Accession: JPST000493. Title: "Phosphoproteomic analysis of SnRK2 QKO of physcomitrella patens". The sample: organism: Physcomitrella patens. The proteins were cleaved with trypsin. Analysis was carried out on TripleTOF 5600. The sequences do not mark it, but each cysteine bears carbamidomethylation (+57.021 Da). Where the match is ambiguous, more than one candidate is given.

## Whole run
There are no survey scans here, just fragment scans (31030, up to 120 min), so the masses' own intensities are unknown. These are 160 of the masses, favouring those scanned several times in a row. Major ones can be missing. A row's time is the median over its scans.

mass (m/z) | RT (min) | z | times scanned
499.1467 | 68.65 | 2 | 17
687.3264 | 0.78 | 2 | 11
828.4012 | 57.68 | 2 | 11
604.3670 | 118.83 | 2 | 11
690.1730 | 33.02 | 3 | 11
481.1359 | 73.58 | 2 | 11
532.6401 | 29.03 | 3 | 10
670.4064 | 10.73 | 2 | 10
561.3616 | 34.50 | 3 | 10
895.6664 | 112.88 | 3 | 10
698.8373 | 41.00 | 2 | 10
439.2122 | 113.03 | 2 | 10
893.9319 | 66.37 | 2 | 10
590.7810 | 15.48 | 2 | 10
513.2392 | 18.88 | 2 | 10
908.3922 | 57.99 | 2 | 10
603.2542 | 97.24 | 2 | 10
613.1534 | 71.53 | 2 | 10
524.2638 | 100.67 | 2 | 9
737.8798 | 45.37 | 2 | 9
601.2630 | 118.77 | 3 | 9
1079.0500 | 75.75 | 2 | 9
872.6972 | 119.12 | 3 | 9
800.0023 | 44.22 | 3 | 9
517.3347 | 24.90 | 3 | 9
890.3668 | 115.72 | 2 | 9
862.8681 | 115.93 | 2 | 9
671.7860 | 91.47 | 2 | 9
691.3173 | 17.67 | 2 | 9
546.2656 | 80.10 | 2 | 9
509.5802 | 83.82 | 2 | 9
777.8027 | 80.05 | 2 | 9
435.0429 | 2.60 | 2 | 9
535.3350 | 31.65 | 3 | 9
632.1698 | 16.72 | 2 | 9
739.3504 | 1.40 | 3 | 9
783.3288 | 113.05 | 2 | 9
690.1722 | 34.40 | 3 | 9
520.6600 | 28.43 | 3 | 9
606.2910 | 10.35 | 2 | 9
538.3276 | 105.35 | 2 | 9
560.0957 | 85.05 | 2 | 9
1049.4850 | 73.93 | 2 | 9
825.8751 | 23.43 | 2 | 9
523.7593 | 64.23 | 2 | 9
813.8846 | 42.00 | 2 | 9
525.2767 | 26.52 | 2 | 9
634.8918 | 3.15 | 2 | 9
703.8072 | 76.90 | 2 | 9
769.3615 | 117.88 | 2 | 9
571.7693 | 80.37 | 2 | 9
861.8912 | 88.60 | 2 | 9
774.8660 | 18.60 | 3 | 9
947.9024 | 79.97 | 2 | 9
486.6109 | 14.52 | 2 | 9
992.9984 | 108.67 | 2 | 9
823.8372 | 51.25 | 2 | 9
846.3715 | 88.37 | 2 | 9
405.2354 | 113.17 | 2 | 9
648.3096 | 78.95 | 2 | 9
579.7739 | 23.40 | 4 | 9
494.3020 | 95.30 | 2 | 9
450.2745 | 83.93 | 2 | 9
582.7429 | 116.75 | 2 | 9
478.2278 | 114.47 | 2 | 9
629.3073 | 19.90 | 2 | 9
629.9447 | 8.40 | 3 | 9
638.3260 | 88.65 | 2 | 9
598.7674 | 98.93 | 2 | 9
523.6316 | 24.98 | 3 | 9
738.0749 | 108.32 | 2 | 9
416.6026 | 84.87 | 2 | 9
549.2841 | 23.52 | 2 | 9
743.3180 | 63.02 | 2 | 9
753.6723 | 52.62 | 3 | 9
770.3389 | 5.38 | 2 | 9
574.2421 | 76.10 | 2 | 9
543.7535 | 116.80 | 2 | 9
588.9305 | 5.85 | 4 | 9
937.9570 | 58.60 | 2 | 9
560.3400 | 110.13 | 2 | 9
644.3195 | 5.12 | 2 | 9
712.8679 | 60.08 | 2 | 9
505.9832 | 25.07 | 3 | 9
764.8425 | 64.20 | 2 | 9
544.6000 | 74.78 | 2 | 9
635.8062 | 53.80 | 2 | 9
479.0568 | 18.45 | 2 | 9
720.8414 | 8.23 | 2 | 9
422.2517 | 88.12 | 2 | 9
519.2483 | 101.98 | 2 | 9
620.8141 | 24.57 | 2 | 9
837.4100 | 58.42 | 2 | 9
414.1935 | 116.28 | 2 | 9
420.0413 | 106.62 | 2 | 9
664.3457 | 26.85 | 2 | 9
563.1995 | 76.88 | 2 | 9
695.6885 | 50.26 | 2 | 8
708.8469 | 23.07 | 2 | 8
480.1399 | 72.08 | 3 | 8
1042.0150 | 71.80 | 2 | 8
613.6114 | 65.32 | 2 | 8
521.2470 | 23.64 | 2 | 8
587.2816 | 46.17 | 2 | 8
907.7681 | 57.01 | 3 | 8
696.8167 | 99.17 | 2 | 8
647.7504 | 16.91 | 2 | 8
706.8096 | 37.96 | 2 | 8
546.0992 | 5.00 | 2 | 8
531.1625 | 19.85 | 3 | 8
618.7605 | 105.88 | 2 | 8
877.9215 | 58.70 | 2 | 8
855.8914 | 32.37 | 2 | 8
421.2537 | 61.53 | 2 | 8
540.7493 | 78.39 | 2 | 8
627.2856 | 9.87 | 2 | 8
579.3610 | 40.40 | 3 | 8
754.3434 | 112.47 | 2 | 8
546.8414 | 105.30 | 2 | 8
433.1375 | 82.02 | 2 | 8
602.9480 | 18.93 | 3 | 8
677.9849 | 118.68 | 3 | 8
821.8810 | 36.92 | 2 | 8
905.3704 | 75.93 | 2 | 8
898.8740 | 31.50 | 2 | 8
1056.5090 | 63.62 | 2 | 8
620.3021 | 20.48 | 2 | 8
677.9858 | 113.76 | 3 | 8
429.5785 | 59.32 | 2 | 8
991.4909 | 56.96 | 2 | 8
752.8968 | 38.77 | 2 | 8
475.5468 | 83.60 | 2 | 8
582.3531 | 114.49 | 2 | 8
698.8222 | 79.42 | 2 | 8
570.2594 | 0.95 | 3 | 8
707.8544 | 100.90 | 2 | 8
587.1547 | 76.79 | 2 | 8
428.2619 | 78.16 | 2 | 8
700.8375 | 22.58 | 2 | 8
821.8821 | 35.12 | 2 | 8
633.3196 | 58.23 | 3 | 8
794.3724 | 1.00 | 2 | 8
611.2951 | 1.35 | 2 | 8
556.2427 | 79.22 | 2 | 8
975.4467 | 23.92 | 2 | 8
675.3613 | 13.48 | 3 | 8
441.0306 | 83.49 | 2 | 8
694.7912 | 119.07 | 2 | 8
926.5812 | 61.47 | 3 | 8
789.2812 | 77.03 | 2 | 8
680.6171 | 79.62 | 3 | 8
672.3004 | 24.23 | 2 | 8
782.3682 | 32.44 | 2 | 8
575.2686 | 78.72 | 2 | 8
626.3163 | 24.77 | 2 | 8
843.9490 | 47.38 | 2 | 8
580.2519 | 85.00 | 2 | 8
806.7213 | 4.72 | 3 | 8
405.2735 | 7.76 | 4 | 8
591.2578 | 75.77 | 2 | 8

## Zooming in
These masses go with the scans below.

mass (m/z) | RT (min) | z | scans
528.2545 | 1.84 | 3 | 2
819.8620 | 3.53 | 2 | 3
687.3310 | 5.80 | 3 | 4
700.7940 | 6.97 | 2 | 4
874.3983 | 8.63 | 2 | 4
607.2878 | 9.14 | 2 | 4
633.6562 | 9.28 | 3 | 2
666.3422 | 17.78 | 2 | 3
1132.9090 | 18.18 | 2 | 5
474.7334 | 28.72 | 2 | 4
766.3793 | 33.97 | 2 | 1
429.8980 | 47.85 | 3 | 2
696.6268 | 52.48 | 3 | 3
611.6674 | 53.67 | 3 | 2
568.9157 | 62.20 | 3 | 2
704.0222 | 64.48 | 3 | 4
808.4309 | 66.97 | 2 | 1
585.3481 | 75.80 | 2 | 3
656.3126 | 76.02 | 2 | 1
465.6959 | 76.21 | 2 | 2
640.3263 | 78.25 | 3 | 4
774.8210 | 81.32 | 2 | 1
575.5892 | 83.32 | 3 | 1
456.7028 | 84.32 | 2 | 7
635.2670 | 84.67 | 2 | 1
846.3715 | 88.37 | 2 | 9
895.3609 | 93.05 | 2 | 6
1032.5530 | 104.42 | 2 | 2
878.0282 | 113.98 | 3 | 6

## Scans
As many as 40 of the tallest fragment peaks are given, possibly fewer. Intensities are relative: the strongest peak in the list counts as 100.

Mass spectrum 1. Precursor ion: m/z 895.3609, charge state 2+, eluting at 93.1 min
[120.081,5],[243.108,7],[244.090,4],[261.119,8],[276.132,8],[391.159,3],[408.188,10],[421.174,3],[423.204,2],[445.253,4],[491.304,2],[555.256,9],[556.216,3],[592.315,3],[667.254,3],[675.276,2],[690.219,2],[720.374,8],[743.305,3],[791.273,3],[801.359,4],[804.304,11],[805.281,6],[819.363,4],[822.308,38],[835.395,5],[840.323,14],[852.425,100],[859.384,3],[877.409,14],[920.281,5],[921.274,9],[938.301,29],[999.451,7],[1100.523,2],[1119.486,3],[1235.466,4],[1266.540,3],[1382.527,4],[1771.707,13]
Interpretation: TSS[Phospho]YGNTM[Oxidation]PSLFFQN 0.40; TS[Phospho]SYGNTM[Oxidation]PSLFFQN 0.30; T[Phospho]SSYGNTM[Oxidation]PSLFFQN 0.25
Ions assigned for the leading candidate: {"261.119": "y2", "408.188": "y3", "555.256": "y4", "852.425": "y7", "999.451": "y8", "1100.523": "y9", "690.219": "b6", "791.273": "b7", "938.301": "b8", "1235.466": "b11", "1382.527": "b12", "243.108": "y2-H2O", "244.090": "y2-NH3", "391.159": "y3-NH3", "835.395": "y7-NH3", "421.174": "b4-H3PO4", "840.323": "b8-H3PO4", "920.281": "b8-H2O", "921.274": "b8-NH3", "276.132": "int. FQ", "423.204": "int. FFQ", "592.315": "int. PSLFF", "720.374": "int. PSLFFQ", "120.081": "imm(F)"}

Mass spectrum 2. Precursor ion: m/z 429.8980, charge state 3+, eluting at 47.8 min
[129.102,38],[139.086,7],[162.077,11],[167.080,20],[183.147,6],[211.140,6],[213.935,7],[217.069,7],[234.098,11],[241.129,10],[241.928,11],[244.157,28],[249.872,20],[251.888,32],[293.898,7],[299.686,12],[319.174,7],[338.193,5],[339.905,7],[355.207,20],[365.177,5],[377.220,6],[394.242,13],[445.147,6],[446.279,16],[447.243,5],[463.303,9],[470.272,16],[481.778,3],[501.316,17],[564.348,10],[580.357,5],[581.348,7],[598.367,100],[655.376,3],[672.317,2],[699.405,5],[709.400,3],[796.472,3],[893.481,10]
Interpretation: KVPS[Phospho]PTPTRPK 0.98
Ions assigned: {"501.316": "y4", "598.367": "y5", "299.686": "y5++", "699.405": "y6", "796.472": "y7", "129.102": "y1-H2O", "580.357": "y5-H2O", "581.348": "y5-NH3", "481.778": "y9-H3PO4++", "394.242": "b4-H3PO4", "672.317": "b6-H2O", "355.207": "int. PTR"}

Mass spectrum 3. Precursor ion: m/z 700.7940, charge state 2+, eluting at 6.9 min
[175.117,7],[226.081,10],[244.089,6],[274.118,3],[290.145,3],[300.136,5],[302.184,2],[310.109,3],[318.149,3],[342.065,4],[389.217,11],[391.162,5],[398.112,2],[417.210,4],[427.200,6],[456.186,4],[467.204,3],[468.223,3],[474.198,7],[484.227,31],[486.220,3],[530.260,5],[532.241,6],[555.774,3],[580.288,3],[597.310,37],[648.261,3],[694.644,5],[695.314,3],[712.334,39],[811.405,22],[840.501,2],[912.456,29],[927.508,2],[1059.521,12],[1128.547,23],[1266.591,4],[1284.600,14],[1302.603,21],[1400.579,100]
Interpretation: SSS[Phospho]FTVDIGHDR 0.60; S[Phospho]SSFTVDIGHDR 0.20; SS[Phospho]SFTVDIGHDR 0.15
Ions assigned for the leading candidate: {"175.117": "y1", "290.145": "y2", "427.200": "y3", "484.227": "y4", "597.310": "y5", "712.334": "y6", "811.405": "y7", "912.456": "y8", "1059.521": "y9", "530.260": "y9++", "342.065": "b3", "467.204": "y4-NH3", "580.288": "y5-NH3", "695.314": "y6-NH3", "1128.547": "y10-H3PO4", "244.089": "b3-H3PO4", "391.162": "b4-H3PO4", "1400.579": "precursor"}

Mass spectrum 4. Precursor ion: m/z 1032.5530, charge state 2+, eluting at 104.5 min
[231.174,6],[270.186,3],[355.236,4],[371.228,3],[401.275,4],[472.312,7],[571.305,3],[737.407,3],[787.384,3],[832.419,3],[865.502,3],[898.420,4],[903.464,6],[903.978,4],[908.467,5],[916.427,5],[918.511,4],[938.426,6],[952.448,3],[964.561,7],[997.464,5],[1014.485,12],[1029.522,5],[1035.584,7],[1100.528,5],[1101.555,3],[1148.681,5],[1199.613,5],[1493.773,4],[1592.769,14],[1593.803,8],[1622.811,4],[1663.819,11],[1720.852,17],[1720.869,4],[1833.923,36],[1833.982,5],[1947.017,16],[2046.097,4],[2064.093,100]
Interpretation: GVITAEDTELAVQHGAAGIIV 0.99
Ions assigned: {"231.174": "y2", "401.275": "y4", "472.312": "y5", "865.502": "y9", "964.561": "y10", "1035.584": "y11", "1148.681": "y12", "1493.773": "y15", "1622.811": "y16", "270.186": "b3", "371.228": "b4", "571.305": "b6", "787.384": "b8", "916.427": "b9", "1029.522": "b10", "1100.528": "b11", "1199.613": "b12", "1592.769": "b16", "1663.819": "b17", "832.419": "b17++", "1720.852": "b18", "1833.923": "b19", "1947.017": "b20", "898.420": "b9-H2O", "908.467": "b19-H2O++", "2064.093": "precursor", "355.236": "int. AGII"}

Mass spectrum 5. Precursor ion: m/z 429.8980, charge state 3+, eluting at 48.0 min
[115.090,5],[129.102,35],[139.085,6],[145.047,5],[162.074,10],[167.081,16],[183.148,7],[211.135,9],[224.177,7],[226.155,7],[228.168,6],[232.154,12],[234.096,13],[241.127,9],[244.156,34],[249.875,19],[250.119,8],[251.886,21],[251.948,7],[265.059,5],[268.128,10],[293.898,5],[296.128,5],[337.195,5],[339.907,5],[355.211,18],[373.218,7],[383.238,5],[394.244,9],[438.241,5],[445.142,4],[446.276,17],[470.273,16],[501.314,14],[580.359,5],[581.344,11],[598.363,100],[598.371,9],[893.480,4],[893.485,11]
Interpretation: KVPS[Phospho]PTPTRPK 0.80; KVPSPT[Phospho]PTRPK 0.05
Ions assigned for the leading candidate: {"501.314": "y4", "598.371": "y5", "228.168": "b2", "129.102": "y1-H2O", "226.155": "y2-H2O", "383.238": "y3-NH3", "580.359": "y5-H2O", "581.344": "y5-NH3", "394.244": "b4-H3PO4"}

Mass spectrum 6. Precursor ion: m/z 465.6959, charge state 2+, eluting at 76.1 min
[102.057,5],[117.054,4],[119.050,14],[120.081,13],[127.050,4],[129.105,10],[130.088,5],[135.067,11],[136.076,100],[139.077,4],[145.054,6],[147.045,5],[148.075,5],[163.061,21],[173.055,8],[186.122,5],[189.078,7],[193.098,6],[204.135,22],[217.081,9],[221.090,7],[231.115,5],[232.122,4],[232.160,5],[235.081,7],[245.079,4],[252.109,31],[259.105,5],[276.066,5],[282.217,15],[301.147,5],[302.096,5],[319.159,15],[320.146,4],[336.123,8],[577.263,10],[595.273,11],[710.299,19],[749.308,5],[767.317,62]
Interpretation: YGDEFDGK 0.99
Ions assigned: {"204.135": "y2", "319.159": "y3", "595.273": "y5", "710.299": "y6", "767.317": "y7", "221.090": "b2", "336.123": "b3", "130.088": "y1-NH3", "186.122": "y2-H2O", "301.147": "y3-H2O", "577.263": "y5-H2O", "749.308": "y7-H2O", "193.098": "a2", "173.055": "int. GD", "217.081": "int. DE-CO", "245.079": "int. DE", "302.096": "int. GDE", "120.081": "imm(F)", "136.076": "imm(Y)"}

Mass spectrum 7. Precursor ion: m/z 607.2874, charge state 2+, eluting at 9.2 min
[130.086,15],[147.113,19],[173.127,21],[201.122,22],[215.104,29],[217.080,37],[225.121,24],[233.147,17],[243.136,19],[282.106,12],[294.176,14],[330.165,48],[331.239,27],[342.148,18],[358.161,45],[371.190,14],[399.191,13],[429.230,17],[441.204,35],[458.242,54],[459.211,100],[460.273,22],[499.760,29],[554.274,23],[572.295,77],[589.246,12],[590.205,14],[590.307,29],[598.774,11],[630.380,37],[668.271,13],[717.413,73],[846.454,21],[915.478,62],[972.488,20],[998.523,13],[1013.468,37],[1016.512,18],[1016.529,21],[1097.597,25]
Interpretation: VTS[Phospho]ESGLEALK 0.99
Ions assigned: {"147.113": "y1", "331.239": "y3", "460.273": "y4", "630.380": "y6", "717.413": "y7", "846.454": "y8", "1013.468": "y9", "201.122": "b2", "130.086": "y1-NH3", "915.478": "y9-H3PO4", "458.242": "y9-H3PO4++", "1016.529": "y10-H3PO4", "399.191": "b4-H3PO4", "173.127": "a2", "598.774": "precursor-NH3++", "371.190": "int. GLEA"}

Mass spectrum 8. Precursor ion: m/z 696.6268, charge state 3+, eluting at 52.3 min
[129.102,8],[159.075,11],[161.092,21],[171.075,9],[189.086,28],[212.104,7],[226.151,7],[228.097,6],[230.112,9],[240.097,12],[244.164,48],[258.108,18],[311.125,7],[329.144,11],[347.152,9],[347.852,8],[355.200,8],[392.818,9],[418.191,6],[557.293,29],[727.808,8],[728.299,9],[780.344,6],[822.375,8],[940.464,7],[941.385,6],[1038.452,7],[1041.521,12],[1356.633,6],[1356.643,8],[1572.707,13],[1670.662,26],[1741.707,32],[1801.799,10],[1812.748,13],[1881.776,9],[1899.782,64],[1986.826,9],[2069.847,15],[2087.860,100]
Interpretation: TSSAASEGEETGKES[Phospho]PSEPK 0.99
Ions assigned: {"244.164": "y2", "557.293": "y5", "1038.452": "y9", "727.808": "y13++", "1670.662": "y15", "1741.707": "y16", "1812.748": "y17", "1899.782": "y18", "1986.826": "y19", "189.086": "b2", "347.152": "b4", "418.191": "b5", "129.102": "y1-H2O", "355.200": "y3-H2O", "940.464": "y9-H3PO4", "1041.521": "y10-H3PO4", "1356.633": "y13-H3PO4", "1572.707": "y15-H3PO4", "822.375": "y16-H3PO4++", "1801.799": "y18-H3PO4", "1881.776": "y18-H2O", "941.385": "y18-H2O++", "171.075": "b2-H2O", "258.108": "b3-H2O", "329.144": "b4-H2O", "161.092": "a2", "2087.860": "precursor", "159.075": "int. SA", "212.104": "int. SAA-H2O", "230.112": "int. SAA"}

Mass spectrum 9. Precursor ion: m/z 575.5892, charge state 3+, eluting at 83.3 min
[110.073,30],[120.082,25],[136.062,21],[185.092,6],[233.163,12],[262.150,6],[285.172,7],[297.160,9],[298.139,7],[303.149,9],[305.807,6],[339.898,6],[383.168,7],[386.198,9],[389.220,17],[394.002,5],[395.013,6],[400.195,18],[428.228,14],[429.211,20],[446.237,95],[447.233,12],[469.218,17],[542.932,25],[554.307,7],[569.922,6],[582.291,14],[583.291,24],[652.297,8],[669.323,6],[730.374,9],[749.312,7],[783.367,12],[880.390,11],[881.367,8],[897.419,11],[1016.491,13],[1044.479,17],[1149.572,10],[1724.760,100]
Interpretation: RQDS[Phospho]LSNNFHPSSR 0.95; RQDSLS[Phospho]NNFHPSSR 0.05
Ions assigned for the leading candidate: {"262.150": "y2", "446.237": "y4", "583.291": "y5", "730.374": "y6", "285.172": "b2", "400.195": "b3", "881.367": "b7", "428.228": "y4-H2O", "429.211": "y4-NH3", "383.168": "b3-NH3", "469.218": "b4-H3PO4", "582.291": "b5-H3PO4", "669.323": "b6-H3PO4", "749.312": "b6-H2O", "783.367": "b7-H3PO4", "897.419": "b8-H3PO4", "1044.479": "b9-H3PO4", "542.932": "precursor-H3PO4+++", "569.922": "precursor-NH3+++", "1724.760": "precursor", "185.092": "int. PS", "110.073": "imm(H)", "120.082": "imm(F)"}

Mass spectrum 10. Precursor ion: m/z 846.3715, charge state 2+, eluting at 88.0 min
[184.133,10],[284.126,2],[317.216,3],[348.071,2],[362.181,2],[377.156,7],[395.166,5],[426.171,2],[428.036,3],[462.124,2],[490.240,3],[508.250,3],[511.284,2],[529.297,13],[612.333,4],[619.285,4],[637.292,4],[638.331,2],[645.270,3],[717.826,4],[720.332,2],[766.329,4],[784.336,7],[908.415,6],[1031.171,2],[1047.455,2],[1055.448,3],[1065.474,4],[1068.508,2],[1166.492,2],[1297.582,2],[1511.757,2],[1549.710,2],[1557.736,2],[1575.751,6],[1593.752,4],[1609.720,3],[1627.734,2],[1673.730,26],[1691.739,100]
Interpretation: EQHLEM[Oxidation]PTT[Phospho]PDAVK 0.95
Ions assigned: {"317.216": "y3", "529.297": "y5", "908.415": "y8", "1055.448": "y9", "1297.582": "y11", "717.826": "y12++", "395.166": "b3", "508.250": "b4", "637.292": "b5", "784.336": "b6", "511.284": "y5-H2O", "612.333": "y6-H3PO4", "1166.492": "y10-H2O", "377.156": "b3-H2O", "490.240": "b4-H2O", "619.285": "b5-H2O", "720.332": "b6-CH4SO", "766.329": "b6-H2O", "1065.474": "b9-H3PO4", "1691.739": "precursor", "284.126": "int. PDA"}

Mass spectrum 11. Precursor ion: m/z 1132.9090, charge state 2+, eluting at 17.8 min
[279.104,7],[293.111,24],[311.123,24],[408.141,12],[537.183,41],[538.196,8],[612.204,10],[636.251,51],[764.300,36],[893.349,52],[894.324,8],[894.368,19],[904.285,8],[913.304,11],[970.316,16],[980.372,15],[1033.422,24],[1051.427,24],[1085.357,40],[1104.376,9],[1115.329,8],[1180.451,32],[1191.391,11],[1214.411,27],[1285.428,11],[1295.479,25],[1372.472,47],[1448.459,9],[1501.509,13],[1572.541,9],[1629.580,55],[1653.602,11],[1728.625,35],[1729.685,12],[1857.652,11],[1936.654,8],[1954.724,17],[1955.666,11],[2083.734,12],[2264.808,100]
Interpretation: DYEEVGAESAEDGGEDDGEEY 0.85
Ions assigned: {"311.123": "y2", "612.204": "y5", "913.304": "y8", "970.316": "y9", "1085.357": "y10", "1214.411": "y11", "1285.428": "y12", "1372.472": "y13", "1501.509": "y14", "1572.541": "y15", "1629.580": "y16", "1728.625": "y17", "1857.652": "y18", "408.141": "b3", "537.183": "b4", "636.251": "b5", "764.300": "b7", "893.349": "b8", "980.372": "b9", "1051.427": "b10", "1180.451": "b11", "1295.479": "b12", "1653.602": "b16", "1954.724": "b19", "2083.734": "b20", "293.111": "y2-H2O", "1033.422": "b10-H2O", "1936.654": "b19-H2O", "2264.808": "precursor"}

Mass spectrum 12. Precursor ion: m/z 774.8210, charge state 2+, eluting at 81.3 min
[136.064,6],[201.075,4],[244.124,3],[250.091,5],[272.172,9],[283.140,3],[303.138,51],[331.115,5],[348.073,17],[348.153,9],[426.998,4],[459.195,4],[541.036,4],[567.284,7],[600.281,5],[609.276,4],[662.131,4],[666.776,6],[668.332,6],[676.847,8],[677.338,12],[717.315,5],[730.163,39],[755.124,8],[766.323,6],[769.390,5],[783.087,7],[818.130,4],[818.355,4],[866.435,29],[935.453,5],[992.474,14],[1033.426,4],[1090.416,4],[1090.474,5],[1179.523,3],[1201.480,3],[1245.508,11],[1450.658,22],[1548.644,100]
Interpretation: SENQGS[Phospho]PTTSSFAR 0.99
Ions assigned: {"567.284": "y5", "668.332": "y6", "769.390": "y7", "866.435": "y8", "1033.426": "y9", "1090.474": "y10", "666.776": "y12++", "935.453": "y9-H3PO4", "992.474": "y10-H3PO4", "1201.480": "y11-NH3"}

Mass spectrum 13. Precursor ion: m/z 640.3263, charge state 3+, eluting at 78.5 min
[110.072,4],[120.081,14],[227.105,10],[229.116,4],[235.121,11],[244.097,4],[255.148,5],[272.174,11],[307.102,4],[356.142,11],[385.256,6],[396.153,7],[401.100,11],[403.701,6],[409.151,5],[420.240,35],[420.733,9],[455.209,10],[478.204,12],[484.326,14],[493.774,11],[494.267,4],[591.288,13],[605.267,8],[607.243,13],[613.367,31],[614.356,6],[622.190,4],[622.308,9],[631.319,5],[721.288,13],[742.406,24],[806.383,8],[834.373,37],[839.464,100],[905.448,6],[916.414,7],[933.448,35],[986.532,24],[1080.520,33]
Interpretation: DQPHENLVFPEEVLPR 0.99
Ions assigned: {"272.174": "y2", "385.256": "y3", "484.326": "y4", "613.367": "y5", "742.406": "y6", "839.464": "y7", "420.240": "y7++", "986.532": "y8", "493.774": "y8++", "244.097": "b2", "478.204": "b4", "607.243": "b5", "721.288": "b6", "834.373": "b7", "933.448": "b8", "1080.520": "b9", "255.148": "y2-NH3", "916.414": "b8-NH3", "806.383": "a7", "905.448": "a8", "227.105": "int. PE", "235.121": "int. PH", "591.288": "int. PHENL", "110.072": "imm(H)", "120.081": "imm(F)"}

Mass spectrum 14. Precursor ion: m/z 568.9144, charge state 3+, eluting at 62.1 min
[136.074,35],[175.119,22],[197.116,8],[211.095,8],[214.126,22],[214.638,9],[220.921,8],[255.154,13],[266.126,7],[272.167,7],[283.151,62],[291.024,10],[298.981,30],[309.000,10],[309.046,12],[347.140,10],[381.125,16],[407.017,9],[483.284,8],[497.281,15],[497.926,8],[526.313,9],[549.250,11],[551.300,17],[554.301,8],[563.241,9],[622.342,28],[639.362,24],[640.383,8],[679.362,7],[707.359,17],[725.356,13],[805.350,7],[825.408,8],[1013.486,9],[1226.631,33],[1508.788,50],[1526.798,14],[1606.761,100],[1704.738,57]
Interpretation: RGS[Phospho]PVGNGYAAS[Phospho]PRR 0.85
Ions assigned: {"175.119": "y1", "214.638": "y3++", "214.126": "b2", "381.125": "b3", "805.350": "b8", "497.281": "y4-H3PO4", "639.362": "y6-H3PO4", "1226.631": "y12-H3PO4", "283.151": "b3-H3PO4", "707.359": "b8-H3PO4", "563.241": "precursor-NH3+++", "136.074": "imm(Y)"}

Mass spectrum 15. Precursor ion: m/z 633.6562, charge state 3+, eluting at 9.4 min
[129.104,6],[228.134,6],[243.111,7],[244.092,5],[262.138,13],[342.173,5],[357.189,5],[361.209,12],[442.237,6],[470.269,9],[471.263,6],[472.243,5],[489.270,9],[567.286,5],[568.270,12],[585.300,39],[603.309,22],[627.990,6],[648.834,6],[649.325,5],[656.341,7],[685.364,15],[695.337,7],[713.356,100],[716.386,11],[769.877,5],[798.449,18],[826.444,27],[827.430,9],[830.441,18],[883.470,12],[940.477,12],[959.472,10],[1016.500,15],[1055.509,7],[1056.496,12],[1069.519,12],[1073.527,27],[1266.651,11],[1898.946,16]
Interpretation: RALEDAGLGGENLNQVDK 0.99
Ions assigned: {"262.138": "y2", "361.209": "y3", "489.270": "y4", "603.309": "y5", "716.386": "y6", "830.441": "y7", "959.472": "y8", "1016.500": "y9", "1073.527": "y10", "470.269": "b4", "585.300": "b5", "656.341": "b6", "713.356": "b7", "357.189": "b7++", "826.444": "b8", "883.470": "b9", "442.237": "b9++", "940.477": "b10", "1069.519": "b11", "648.834": "b13++", "769.877": "b15++", "129.104": "y1-H2O", "471.263": "y4-H2O", "472.243": "y4-NH3", "1055.509": "y10-H2O", "1056.496": "y10-NH3", "649.325": "y13-NH3++", "567.286": "b5-H2O", "568.270": "b5-NH3", "695.337": "b7-H2O", "685.364": "a7", "798.449": "a8", "627.990": "precursor-NH3+++", "228.134": "int. NL", "243.111": "int. NQ", "244.092": "int. EN"}

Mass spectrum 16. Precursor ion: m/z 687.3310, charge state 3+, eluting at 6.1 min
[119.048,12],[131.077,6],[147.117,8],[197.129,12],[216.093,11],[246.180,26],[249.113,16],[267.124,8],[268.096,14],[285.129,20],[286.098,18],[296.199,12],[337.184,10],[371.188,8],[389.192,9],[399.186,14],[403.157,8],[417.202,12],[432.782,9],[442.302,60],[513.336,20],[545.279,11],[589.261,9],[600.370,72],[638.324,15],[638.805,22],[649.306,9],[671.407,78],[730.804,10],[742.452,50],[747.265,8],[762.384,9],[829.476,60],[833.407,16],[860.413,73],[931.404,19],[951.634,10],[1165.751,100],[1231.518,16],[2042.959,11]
Interpretation: SQS[Phospho]LNHLANGESAASAPVVK 0.50; S[Phospho]QSLNHLANGESAASAPVVK 0.45
Ions assigned for the leading candidate: {"246.180": "y2", "442.302": "y4", "513.336": "y5", "600.370": "y6", "671.407": "y7", "742.452": "y8", "829.476": "y9", "931.404": "b8", "1231.518": "b11", "730.804": "b14++", "649.306": "b6-H3PO4", "762.384": "b7-H3PO4", "197.129": "int. PV"}

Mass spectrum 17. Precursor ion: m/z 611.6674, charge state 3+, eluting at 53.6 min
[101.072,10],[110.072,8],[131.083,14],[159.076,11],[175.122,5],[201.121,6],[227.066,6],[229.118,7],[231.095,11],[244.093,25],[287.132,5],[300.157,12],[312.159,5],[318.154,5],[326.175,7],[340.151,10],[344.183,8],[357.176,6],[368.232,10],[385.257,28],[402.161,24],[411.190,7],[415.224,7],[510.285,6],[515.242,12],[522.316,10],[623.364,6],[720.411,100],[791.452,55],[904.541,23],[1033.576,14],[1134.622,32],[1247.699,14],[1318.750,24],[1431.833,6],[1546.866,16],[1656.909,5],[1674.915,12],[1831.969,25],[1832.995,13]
Interpretation: SAQDIALTELAPTHPIR 0.99
Ions assigned: {"385.257": "y3", "522.316": "y4", "623.364": "y5", "720.411": "y6", "791.452": "y7", "904.541": "y8", "1033.576": "y9", "1134.622": "y10", "1247.699": "y11", "1318.750": "y12", "1431.833": "y13", "1546.866": "y14", "1674.915": "y15", "159.076": "b2", "287.132": "b3", "402.161": "b4", "515.242": "b5", "368.232": "y3-NH3", "1656.909": "y15-H2O", "131.083": "a2", "1832.995": "precursor", "201.121": "int. DI-CO", "229.118": "int. DI", "244.093": "int. QD", "300.157": "int. DIA", "344.183": "int. LTE", "357.176": "int. QDI", "101.072": "imm(Q)", "110.072": "imm(H)"}

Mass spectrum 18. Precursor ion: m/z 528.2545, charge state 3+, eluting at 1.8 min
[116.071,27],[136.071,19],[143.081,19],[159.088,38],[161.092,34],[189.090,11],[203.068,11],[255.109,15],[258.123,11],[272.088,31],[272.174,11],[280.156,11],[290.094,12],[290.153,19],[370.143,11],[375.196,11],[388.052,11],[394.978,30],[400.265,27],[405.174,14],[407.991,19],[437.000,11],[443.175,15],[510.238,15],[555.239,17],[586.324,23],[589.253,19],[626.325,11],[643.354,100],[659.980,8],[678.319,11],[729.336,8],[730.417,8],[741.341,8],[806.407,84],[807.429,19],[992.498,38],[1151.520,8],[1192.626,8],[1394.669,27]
Interpretation: STSDSIWYGADRPK 0.99
Ions assigned: {"400.265": "y3", "586.324": "y5", "643.354": "y6", "806.407": "y7", "992.498": "y8", "1192.626": "y10", "1394.669": "y12", "189.090": "b2", "626.325": "y6-NH3", "161.092": "a2", "203.068": "int. SD"}

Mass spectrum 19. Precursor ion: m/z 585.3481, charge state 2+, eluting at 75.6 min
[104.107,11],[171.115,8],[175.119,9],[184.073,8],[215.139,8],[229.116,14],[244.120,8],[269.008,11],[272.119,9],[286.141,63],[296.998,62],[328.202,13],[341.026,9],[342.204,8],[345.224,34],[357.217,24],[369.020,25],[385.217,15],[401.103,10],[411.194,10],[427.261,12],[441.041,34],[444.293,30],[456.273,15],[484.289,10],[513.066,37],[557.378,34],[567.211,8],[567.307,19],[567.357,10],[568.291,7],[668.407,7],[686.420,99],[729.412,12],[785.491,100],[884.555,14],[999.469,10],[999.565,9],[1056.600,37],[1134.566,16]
Interpretation: LGDVVEIVGLR 0.99
Ions assigned: {"175.119": "y1", "345.224": "y3", "444.293": "y4", "557.378": "y5", "686.420": "y6", "785.491": "y7", "884.555": "y8", "999.565": "y9", "1056.600": "y10", "171.115": "b2", "286.141": "b3", "328.202": "y3-NH3", "427.261": "y4-NH3", "668.407": "y6-H2O", "342.204": "int. VEI"}

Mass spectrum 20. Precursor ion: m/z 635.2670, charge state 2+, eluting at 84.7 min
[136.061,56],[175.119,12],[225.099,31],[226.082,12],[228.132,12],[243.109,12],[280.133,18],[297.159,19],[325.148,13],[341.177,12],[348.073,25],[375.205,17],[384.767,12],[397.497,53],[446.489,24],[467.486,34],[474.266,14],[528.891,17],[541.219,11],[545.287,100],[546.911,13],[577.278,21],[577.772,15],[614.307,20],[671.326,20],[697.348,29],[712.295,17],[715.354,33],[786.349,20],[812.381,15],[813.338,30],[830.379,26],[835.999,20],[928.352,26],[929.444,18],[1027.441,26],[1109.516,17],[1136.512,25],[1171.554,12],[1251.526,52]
Interpretation: QNVDTS[Phospho]PCLR 0.99
Ions assigned: {"175.119": "y1", "545.287": "y4", "712.295": "y5", "813.338": "y6", "928.352": "y7", "1027.441": "y8", "243.109": "b2", "614.307": "y5-H3PO4", "715.354": "y6-H3PO4", "830.379": "y7-H3PO4", "929.444": "y8-H3PO4", "225.099": "b2-H2O", "226.082": "b2-NH3", "325.148": "b3-NH3", "541.219": "b5-NH3"}

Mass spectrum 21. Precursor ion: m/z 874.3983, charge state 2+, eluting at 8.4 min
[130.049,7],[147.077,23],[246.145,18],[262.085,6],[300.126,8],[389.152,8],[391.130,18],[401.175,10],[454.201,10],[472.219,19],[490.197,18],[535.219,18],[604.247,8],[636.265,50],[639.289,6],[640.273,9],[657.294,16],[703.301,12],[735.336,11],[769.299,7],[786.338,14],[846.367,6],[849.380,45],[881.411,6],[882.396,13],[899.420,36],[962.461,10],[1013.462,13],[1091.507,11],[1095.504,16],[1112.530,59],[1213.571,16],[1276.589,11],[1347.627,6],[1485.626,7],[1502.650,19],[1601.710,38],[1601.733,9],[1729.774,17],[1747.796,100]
Interpretation: GQNTAGQEINVTCEVQ 0.99
Ions assigned: {"147.077": "y1", "246.145": "y2", "535.219": "y4", "636.265": "y5", "735.336": "y6", "849.380": "y7", "962.461": "y8", "1091.507": "y9", "1276.589": "y11", "1347.627": "y12", "300.126": "b3", "401.175": "b4", "472.219": "b5", "657.294": "b7", "786.338": "b8", "899.420": "b9", "1013.462": "b10", "1112.530": "b11", "1213.571": "b12", "1502.650": "b14", "1601.733": "b15", "130.049": "y1-NH3", "454.201": "b5-H2O", "639.289": "b7-H2O", "640.273": "b7-NH3", "769.299": "b8-NH3", "881.411": "b9-H2O", "882.396": "b9-NH3", "1095.504": "b11-NH3", "1485.626": "b14-NH3", "1747.796": "precursor", "262.085": "int. TC", "389.152": "int. CEV", "391.130": "int. TCE", "490.197": "int. VTCE"}

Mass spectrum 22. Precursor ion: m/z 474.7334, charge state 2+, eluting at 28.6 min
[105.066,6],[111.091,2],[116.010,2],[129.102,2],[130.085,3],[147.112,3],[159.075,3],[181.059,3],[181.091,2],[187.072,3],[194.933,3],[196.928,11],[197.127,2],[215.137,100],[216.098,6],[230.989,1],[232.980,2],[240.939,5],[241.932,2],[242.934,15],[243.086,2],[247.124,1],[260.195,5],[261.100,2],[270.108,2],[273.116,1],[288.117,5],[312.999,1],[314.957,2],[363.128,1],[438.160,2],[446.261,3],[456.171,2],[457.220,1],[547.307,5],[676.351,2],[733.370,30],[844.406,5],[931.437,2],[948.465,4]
Interpretation: SQGETGEIK 0.99
Ions assigned: {"147.112": "y1", "260.195": "y2", "446.261": "y4", "547.307": "y5", "676.351": "y6", "733.370": "y7", "216.098": "b2", "273.116": "b3", "129.102": "y1-H2O", "130.085": "y1-NH3", "844.406": "y8-NH3", "948.465": "precursor", "270.108": "int. GET-H2O", "288.117": "int. GET"}

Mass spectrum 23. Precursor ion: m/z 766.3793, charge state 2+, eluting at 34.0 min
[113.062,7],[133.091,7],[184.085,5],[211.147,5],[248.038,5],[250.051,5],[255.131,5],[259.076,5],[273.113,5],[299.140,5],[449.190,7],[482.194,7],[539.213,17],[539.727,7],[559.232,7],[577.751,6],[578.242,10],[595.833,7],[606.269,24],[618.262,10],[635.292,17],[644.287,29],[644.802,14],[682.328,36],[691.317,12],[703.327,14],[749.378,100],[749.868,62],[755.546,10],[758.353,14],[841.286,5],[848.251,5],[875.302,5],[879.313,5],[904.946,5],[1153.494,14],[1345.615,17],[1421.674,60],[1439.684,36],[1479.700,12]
Interpretation: unidentified

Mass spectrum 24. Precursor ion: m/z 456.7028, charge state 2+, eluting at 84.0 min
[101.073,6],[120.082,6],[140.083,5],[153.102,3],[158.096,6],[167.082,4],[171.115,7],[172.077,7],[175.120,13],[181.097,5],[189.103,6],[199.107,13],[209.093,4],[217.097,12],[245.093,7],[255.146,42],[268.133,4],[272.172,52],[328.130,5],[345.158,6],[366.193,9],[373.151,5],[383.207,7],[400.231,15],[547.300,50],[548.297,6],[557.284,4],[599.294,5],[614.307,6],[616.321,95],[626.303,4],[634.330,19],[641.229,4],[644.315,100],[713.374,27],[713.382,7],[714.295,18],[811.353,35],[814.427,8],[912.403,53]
Interpretation: TPS[Phospho]FQPR 0.95
Ions assigned: {"175.120": "y1", "272.172": "y2", "400.231": "y3", "547.300": "y4", "714.295": "y5", "811.353": "y6", "199.107": "b2", "641.229": "b5", "158.096": "y1-NH3", "255.146": "y2-NH3", "383.207": "y3-NH3", "616.321": "y5-H3PO4", "713.374": "y6-H3PO4", "181.097": "b2-H2O", "268.133": "b3-H3PO4", "171.115": "a2", "912.403": "precursor", "120.082": "imm(F)"}

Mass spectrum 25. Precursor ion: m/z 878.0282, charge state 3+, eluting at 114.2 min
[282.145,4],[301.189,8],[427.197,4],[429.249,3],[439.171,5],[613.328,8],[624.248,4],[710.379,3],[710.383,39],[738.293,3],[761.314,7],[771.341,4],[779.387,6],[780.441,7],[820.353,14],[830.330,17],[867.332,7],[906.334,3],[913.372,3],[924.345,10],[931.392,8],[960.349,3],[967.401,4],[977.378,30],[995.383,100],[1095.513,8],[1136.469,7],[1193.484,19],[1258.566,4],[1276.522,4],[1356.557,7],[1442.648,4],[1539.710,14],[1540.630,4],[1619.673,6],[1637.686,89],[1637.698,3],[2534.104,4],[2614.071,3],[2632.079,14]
Interpretation: M[Oxidation]YQGGAGGEGAPPSYGGSDS[Phospho]PPSGAGPK 0.80; M[Oxidation]YQGGAGGEGAPPSYGGS[Phospho]DSPPSGAGPK 0.15
Ions assigned for the leading candidate: {"301.189": "y3", "429.249": "y5", "613.328": "y7", "710.383": "y8", "1136.469": "y12", "1193.484": "y13", "1356.557": "y14", "1540.630": "y16", "1637.686": "y17", "439.171": "b3", "624.248": "b6", "738.293": "b8", "867.332": "b9", "924.345": "b10", "995.383": "b11", "1276.522": "b14", "1095.513": "y13-H3PO4", "1258.566": "y14-H3PO4", "1442.648": "y16-H3PO4", "1539.710": "y17-H3PO4", "1619.673": "y17-H2O", "967.401": "y21-H2O++", "906.334": "b10-H2O", "931.392": "b11-CH4SO", "977.378": "b11-H2O", "2632.079": "precursor", "282.145": "int. PPS"}

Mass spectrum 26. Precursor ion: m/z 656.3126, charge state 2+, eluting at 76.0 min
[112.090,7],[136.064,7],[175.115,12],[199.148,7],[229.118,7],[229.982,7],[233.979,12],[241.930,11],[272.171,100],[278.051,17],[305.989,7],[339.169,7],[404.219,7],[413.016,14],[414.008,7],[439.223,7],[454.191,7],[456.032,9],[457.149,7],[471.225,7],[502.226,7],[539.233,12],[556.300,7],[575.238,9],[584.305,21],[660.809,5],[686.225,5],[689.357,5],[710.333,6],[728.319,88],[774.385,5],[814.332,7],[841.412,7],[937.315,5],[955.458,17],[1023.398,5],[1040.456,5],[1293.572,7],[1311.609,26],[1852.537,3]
Interpretation: VEQNIPEDDPR 0.99
Ions assigned: {"175.115": "y1", "272.171": "y2", "502.226": "y4", "728.319": "y6", "841.412": "y7", "955.458": "y8", "229.118": "b2", "471.225": "b4", "584.305": "b5", "1040.456": "b9", "339.169": "b3-H2O", "454.191": "b4-NH3"}

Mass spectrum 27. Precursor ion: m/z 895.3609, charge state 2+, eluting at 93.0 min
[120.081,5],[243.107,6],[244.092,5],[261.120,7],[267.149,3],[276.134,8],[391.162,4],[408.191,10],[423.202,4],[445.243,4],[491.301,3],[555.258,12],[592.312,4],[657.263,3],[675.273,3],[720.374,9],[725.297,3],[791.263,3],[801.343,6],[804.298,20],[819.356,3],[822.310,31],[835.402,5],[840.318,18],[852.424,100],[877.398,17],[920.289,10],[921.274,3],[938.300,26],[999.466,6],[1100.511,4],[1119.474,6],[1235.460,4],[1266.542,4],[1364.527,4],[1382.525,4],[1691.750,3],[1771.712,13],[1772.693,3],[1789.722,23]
Interpretation: TSSY[Phospho]GNTM[Oxidation]PSLFFQN 0.35; TSS[Phospho]YGNTM[Oxidation]PSLFFQN 0.25; TS[Phospho]SYGNTM[Oxidation]PSLFFQN 0.20; T[Phospho]SSYGNTM[Oxidation]PSLFFQN 0.10
Ions assigned for the leading candidate: {"261.120": "y2", "408.191": "y3", "555.258": "y4", "852.424": "y7", "999.466": "y8", "1100.511": "y9", "791.263": "b7", "938.300": "b8", "1235.460": "b11", "1382.525": "b12", "243.107": "y2-H2O", "244.092": "y2-NH3", "391.162": "y3-NH3", "835.402": "y7-NH3", "920.289": "b8-H2O", "921.274": "b8-NH3", "1364.527": "b12-H2O", "1789.722": "precursor", "276.134": "int. FQ", "423.202": "int. FFQ", "445.243": "int. PSLF", "592.312": "int. PSLFF", "720.374": "int. PSLFFQ", "120.081": "imm(F)"}

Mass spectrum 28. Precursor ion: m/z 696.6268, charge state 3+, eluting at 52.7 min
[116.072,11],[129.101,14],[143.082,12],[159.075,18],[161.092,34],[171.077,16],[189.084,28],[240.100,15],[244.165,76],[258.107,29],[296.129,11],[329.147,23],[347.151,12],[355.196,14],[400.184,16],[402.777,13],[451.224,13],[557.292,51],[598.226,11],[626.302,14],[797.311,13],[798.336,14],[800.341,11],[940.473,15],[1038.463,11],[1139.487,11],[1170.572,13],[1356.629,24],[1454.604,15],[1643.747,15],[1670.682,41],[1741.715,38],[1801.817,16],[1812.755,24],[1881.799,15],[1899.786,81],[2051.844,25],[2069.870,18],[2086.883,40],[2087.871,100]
The same precursor as scan 8 and at about the same time. Shared peaks include that scan's b2, y2, y5, y15, y16, y17 and y18.
Interpretation: TSSAASEGEETGKES[Phospho]PSEPK 0.99
Ions assigned: {"244.165": "y2", "557.292": "y5", "1139.487": "y10", "1454.604": "y13", "1670.682": "y15", "1741.715": "y16", "1812.755": "y17", "1899.786": "y18", "189.084": "b2", "129.101": "y1-H2O", "355.196": "y3-H2O", "940.473": "y9-H3PO4", "1170.572": "y11-H3PO4", "1356.629": "y13-H3PO4", "1643.747": "y16-H3PO4", "1801.817": "y18-H3PO4", "171.077": "b2-H2O", "258.107": "b3-H2O", "329.147": "b4-H2O", "400.184": "b5-H2O", "161.092": "a2", "2087.871": "precursor", "143.082": "int. AA", "159.075": "int. SA"}

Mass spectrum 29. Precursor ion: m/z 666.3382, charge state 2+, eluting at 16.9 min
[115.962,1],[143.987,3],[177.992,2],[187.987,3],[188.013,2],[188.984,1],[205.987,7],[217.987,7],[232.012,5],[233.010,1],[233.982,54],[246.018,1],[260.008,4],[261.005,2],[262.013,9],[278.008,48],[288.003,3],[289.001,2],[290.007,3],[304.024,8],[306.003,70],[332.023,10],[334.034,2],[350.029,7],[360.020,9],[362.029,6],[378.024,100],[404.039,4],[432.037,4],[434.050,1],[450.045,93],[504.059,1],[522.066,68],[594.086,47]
Interpretation: DSRFGSPGVANPK 0.45
Ions assigned: no ion series assigned

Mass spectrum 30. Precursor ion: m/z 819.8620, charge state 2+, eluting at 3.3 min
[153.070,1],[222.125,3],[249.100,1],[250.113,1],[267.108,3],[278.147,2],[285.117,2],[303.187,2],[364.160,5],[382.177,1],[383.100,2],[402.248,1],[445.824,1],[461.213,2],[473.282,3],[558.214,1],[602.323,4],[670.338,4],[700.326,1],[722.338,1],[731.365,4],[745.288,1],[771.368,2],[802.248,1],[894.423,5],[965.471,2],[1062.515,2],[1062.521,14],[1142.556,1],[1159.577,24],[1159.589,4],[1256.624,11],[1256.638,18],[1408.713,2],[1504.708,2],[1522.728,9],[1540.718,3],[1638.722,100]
Interpretation: GGST[Phospho]PPPAYEEAVQR 0.90; GGS[Phospho]TPPPAYEEAVQR 0.05
Ions assigned for the leading candidate: {"402.248": "y3", "473.282": "y4", "602.323": "y5", "731.365": "y6", "894.423": "y7", "965.471": "y8", "1062.521": "y9", "1159.577": "y10", "1256.624": "y11", "383.100": "b4", "745.288": "b8", "1142.556": "y10-NH3", "670.338": "y12-H3PO4++", "285.117": "b4-H3PO4", "382.177": "b5-H3PO4", "1638.722": "precursor"}

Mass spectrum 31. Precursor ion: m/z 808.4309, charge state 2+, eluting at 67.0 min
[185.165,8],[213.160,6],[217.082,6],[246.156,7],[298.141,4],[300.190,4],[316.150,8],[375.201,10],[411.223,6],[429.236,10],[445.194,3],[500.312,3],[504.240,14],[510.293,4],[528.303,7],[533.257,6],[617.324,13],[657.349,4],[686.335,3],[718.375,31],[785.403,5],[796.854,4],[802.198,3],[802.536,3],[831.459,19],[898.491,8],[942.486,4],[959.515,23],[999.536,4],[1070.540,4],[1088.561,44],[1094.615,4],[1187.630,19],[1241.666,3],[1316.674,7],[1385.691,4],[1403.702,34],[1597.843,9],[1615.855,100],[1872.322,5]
Interpretation: LVSEVEQLTLEEAR 0.99
Ions assigned: {"246.156": "y2", "375.201": "y3", "504.240": "y4", "617.324": "y5", "718.375": "y6", "831.459": "y7", "959.515": "y8", "1088.561": "y9", "1187.630": "y10", "1316.674": "y11", "1403.702": "y12", "213.160": "b2", "300.190": "b3", "429.236": "b4", "528.303": "b5", "657.349": "b6", "785.403": "b7", "898.491": "b8", "999.536": "b9", "1241.666": "b11", "942.486": "y8-NH3", "1070.540": "y9-H2O", "1385.691": "y12-H2O", "411.223": "b4-H2O", "510.293": "b5-H2O", "1094.615": "b10-H2O", "185.165": "a2", "500.312": "a5", "1615.855": "precursor", "217.082": "int. SE", "298.141": "int. VSE-H2O", "316.150": "int. VSE", "445.194": "int. SEVE"}

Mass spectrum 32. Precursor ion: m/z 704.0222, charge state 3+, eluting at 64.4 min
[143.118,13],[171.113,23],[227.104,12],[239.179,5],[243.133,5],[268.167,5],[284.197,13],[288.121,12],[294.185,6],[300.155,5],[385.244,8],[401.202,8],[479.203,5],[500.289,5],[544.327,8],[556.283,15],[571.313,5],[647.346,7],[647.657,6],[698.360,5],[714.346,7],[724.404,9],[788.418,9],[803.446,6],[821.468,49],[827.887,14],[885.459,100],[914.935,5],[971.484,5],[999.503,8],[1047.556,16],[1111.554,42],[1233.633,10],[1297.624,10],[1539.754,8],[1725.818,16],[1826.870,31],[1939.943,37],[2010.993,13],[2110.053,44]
Interpretation: VALTADLEGEPEPPM[Oxidation]HLFK 0.99
Ions assigned: {"294.185": "y2", "544.327": "y4", "788.418": "y6", "885.459": "y7", "1111.554": "y9", "556.283": "y9++", "1297.624": "y11", "1539.754": "y13", "827.887": "y14++", "1725.818": "y15", "1826.870": "y16", "1939.943": "y17", "2010.993": "y18", "171.113": "b2", "284.197": "b3", "385.244": "b4", "571.313": "b6", "999.503": "b10", "821.468": "y7-CH4SO", "1047.556": "y9-CH4SO", "1233.633": "y11-CH4SO", "143.118": "a2", "698.360": "precursor-NH3+++", "2110.053": "precursor", "227.104": "int. EP", "243.133": "int. LE", "288.121": "int. TAD", "300.155": "int. ADL", "401.202": "int. LTAD"}

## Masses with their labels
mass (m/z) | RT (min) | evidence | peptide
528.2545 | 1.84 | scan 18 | STSDSIWYGADRPK
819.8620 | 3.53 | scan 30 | GGST[Phospho]PPPAYEEAVQR (site uncertain)
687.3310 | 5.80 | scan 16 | SQS[Phospho]LNHLANGESAASAPVVK (site uncertain)
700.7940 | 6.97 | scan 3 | SSS[Phospho]FTVDIGHDR (site uncertain)
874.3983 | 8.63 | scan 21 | GQNTAGQEINVTCEVQ
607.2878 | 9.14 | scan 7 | VTS[Phospho]ESGLEALK
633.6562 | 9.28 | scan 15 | RALEDAGLGGENLNQVDK
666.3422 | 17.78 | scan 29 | DSRFGSPGVANPK (only a guess)
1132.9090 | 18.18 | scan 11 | DYEEVGAESAEDGGEDDGEEY
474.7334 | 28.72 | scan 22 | SQGETGEIK
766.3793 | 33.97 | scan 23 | unassigned
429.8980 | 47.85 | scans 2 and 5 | KVPS[Phospho]PTPTRPK
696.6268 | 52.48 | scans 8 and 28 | TSSAASEGEETGKES[Phospho]PSEPK
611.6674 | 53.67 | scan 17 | SAQDIALTELAPTHPIR
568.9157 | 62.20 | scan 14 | RGS[Phospho]PVGNGYAAS[Phospho]PRR
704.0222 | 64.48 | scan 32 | VALTADLEGEPEPPM[Oxidation]HLFK
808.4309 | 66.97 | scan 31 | LVSEVEQLTLEEAR
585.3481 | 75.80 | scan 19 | LGDVVEIVGLR
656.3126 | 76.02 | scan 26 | VEQNIPEDDPR
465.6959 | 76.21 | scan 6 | YGDEFDGK
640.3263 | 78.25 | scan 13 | DQPHENLVFPEEVLPR
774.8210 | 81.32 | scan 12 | SENQGS[Phospho]PTTSSFAR
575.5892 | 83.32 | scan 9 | RQDS[Phospho]LSNNFHPSSR (site uncertain)
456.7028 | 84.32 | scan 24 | TPS[Phospho]FQPR
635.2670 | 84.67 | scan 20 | QNVDTS[Phospho]PCLR
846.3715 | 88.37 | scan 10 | EQHLEM[Oxidation]PTT[Phospho]PDAVK
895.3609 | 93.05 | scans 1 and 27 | TSS[Phospho]YGNTM[Oxidation]PSLFFQN (site uncertain)
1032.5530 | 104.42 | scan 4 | GVITAEDTELAVQHGAAGIIV
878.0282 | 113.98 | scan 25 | M[Oxidation]YQGGAGGEGAPPSYGGSDS[Phospho]PPSGAGPK (site uncertain)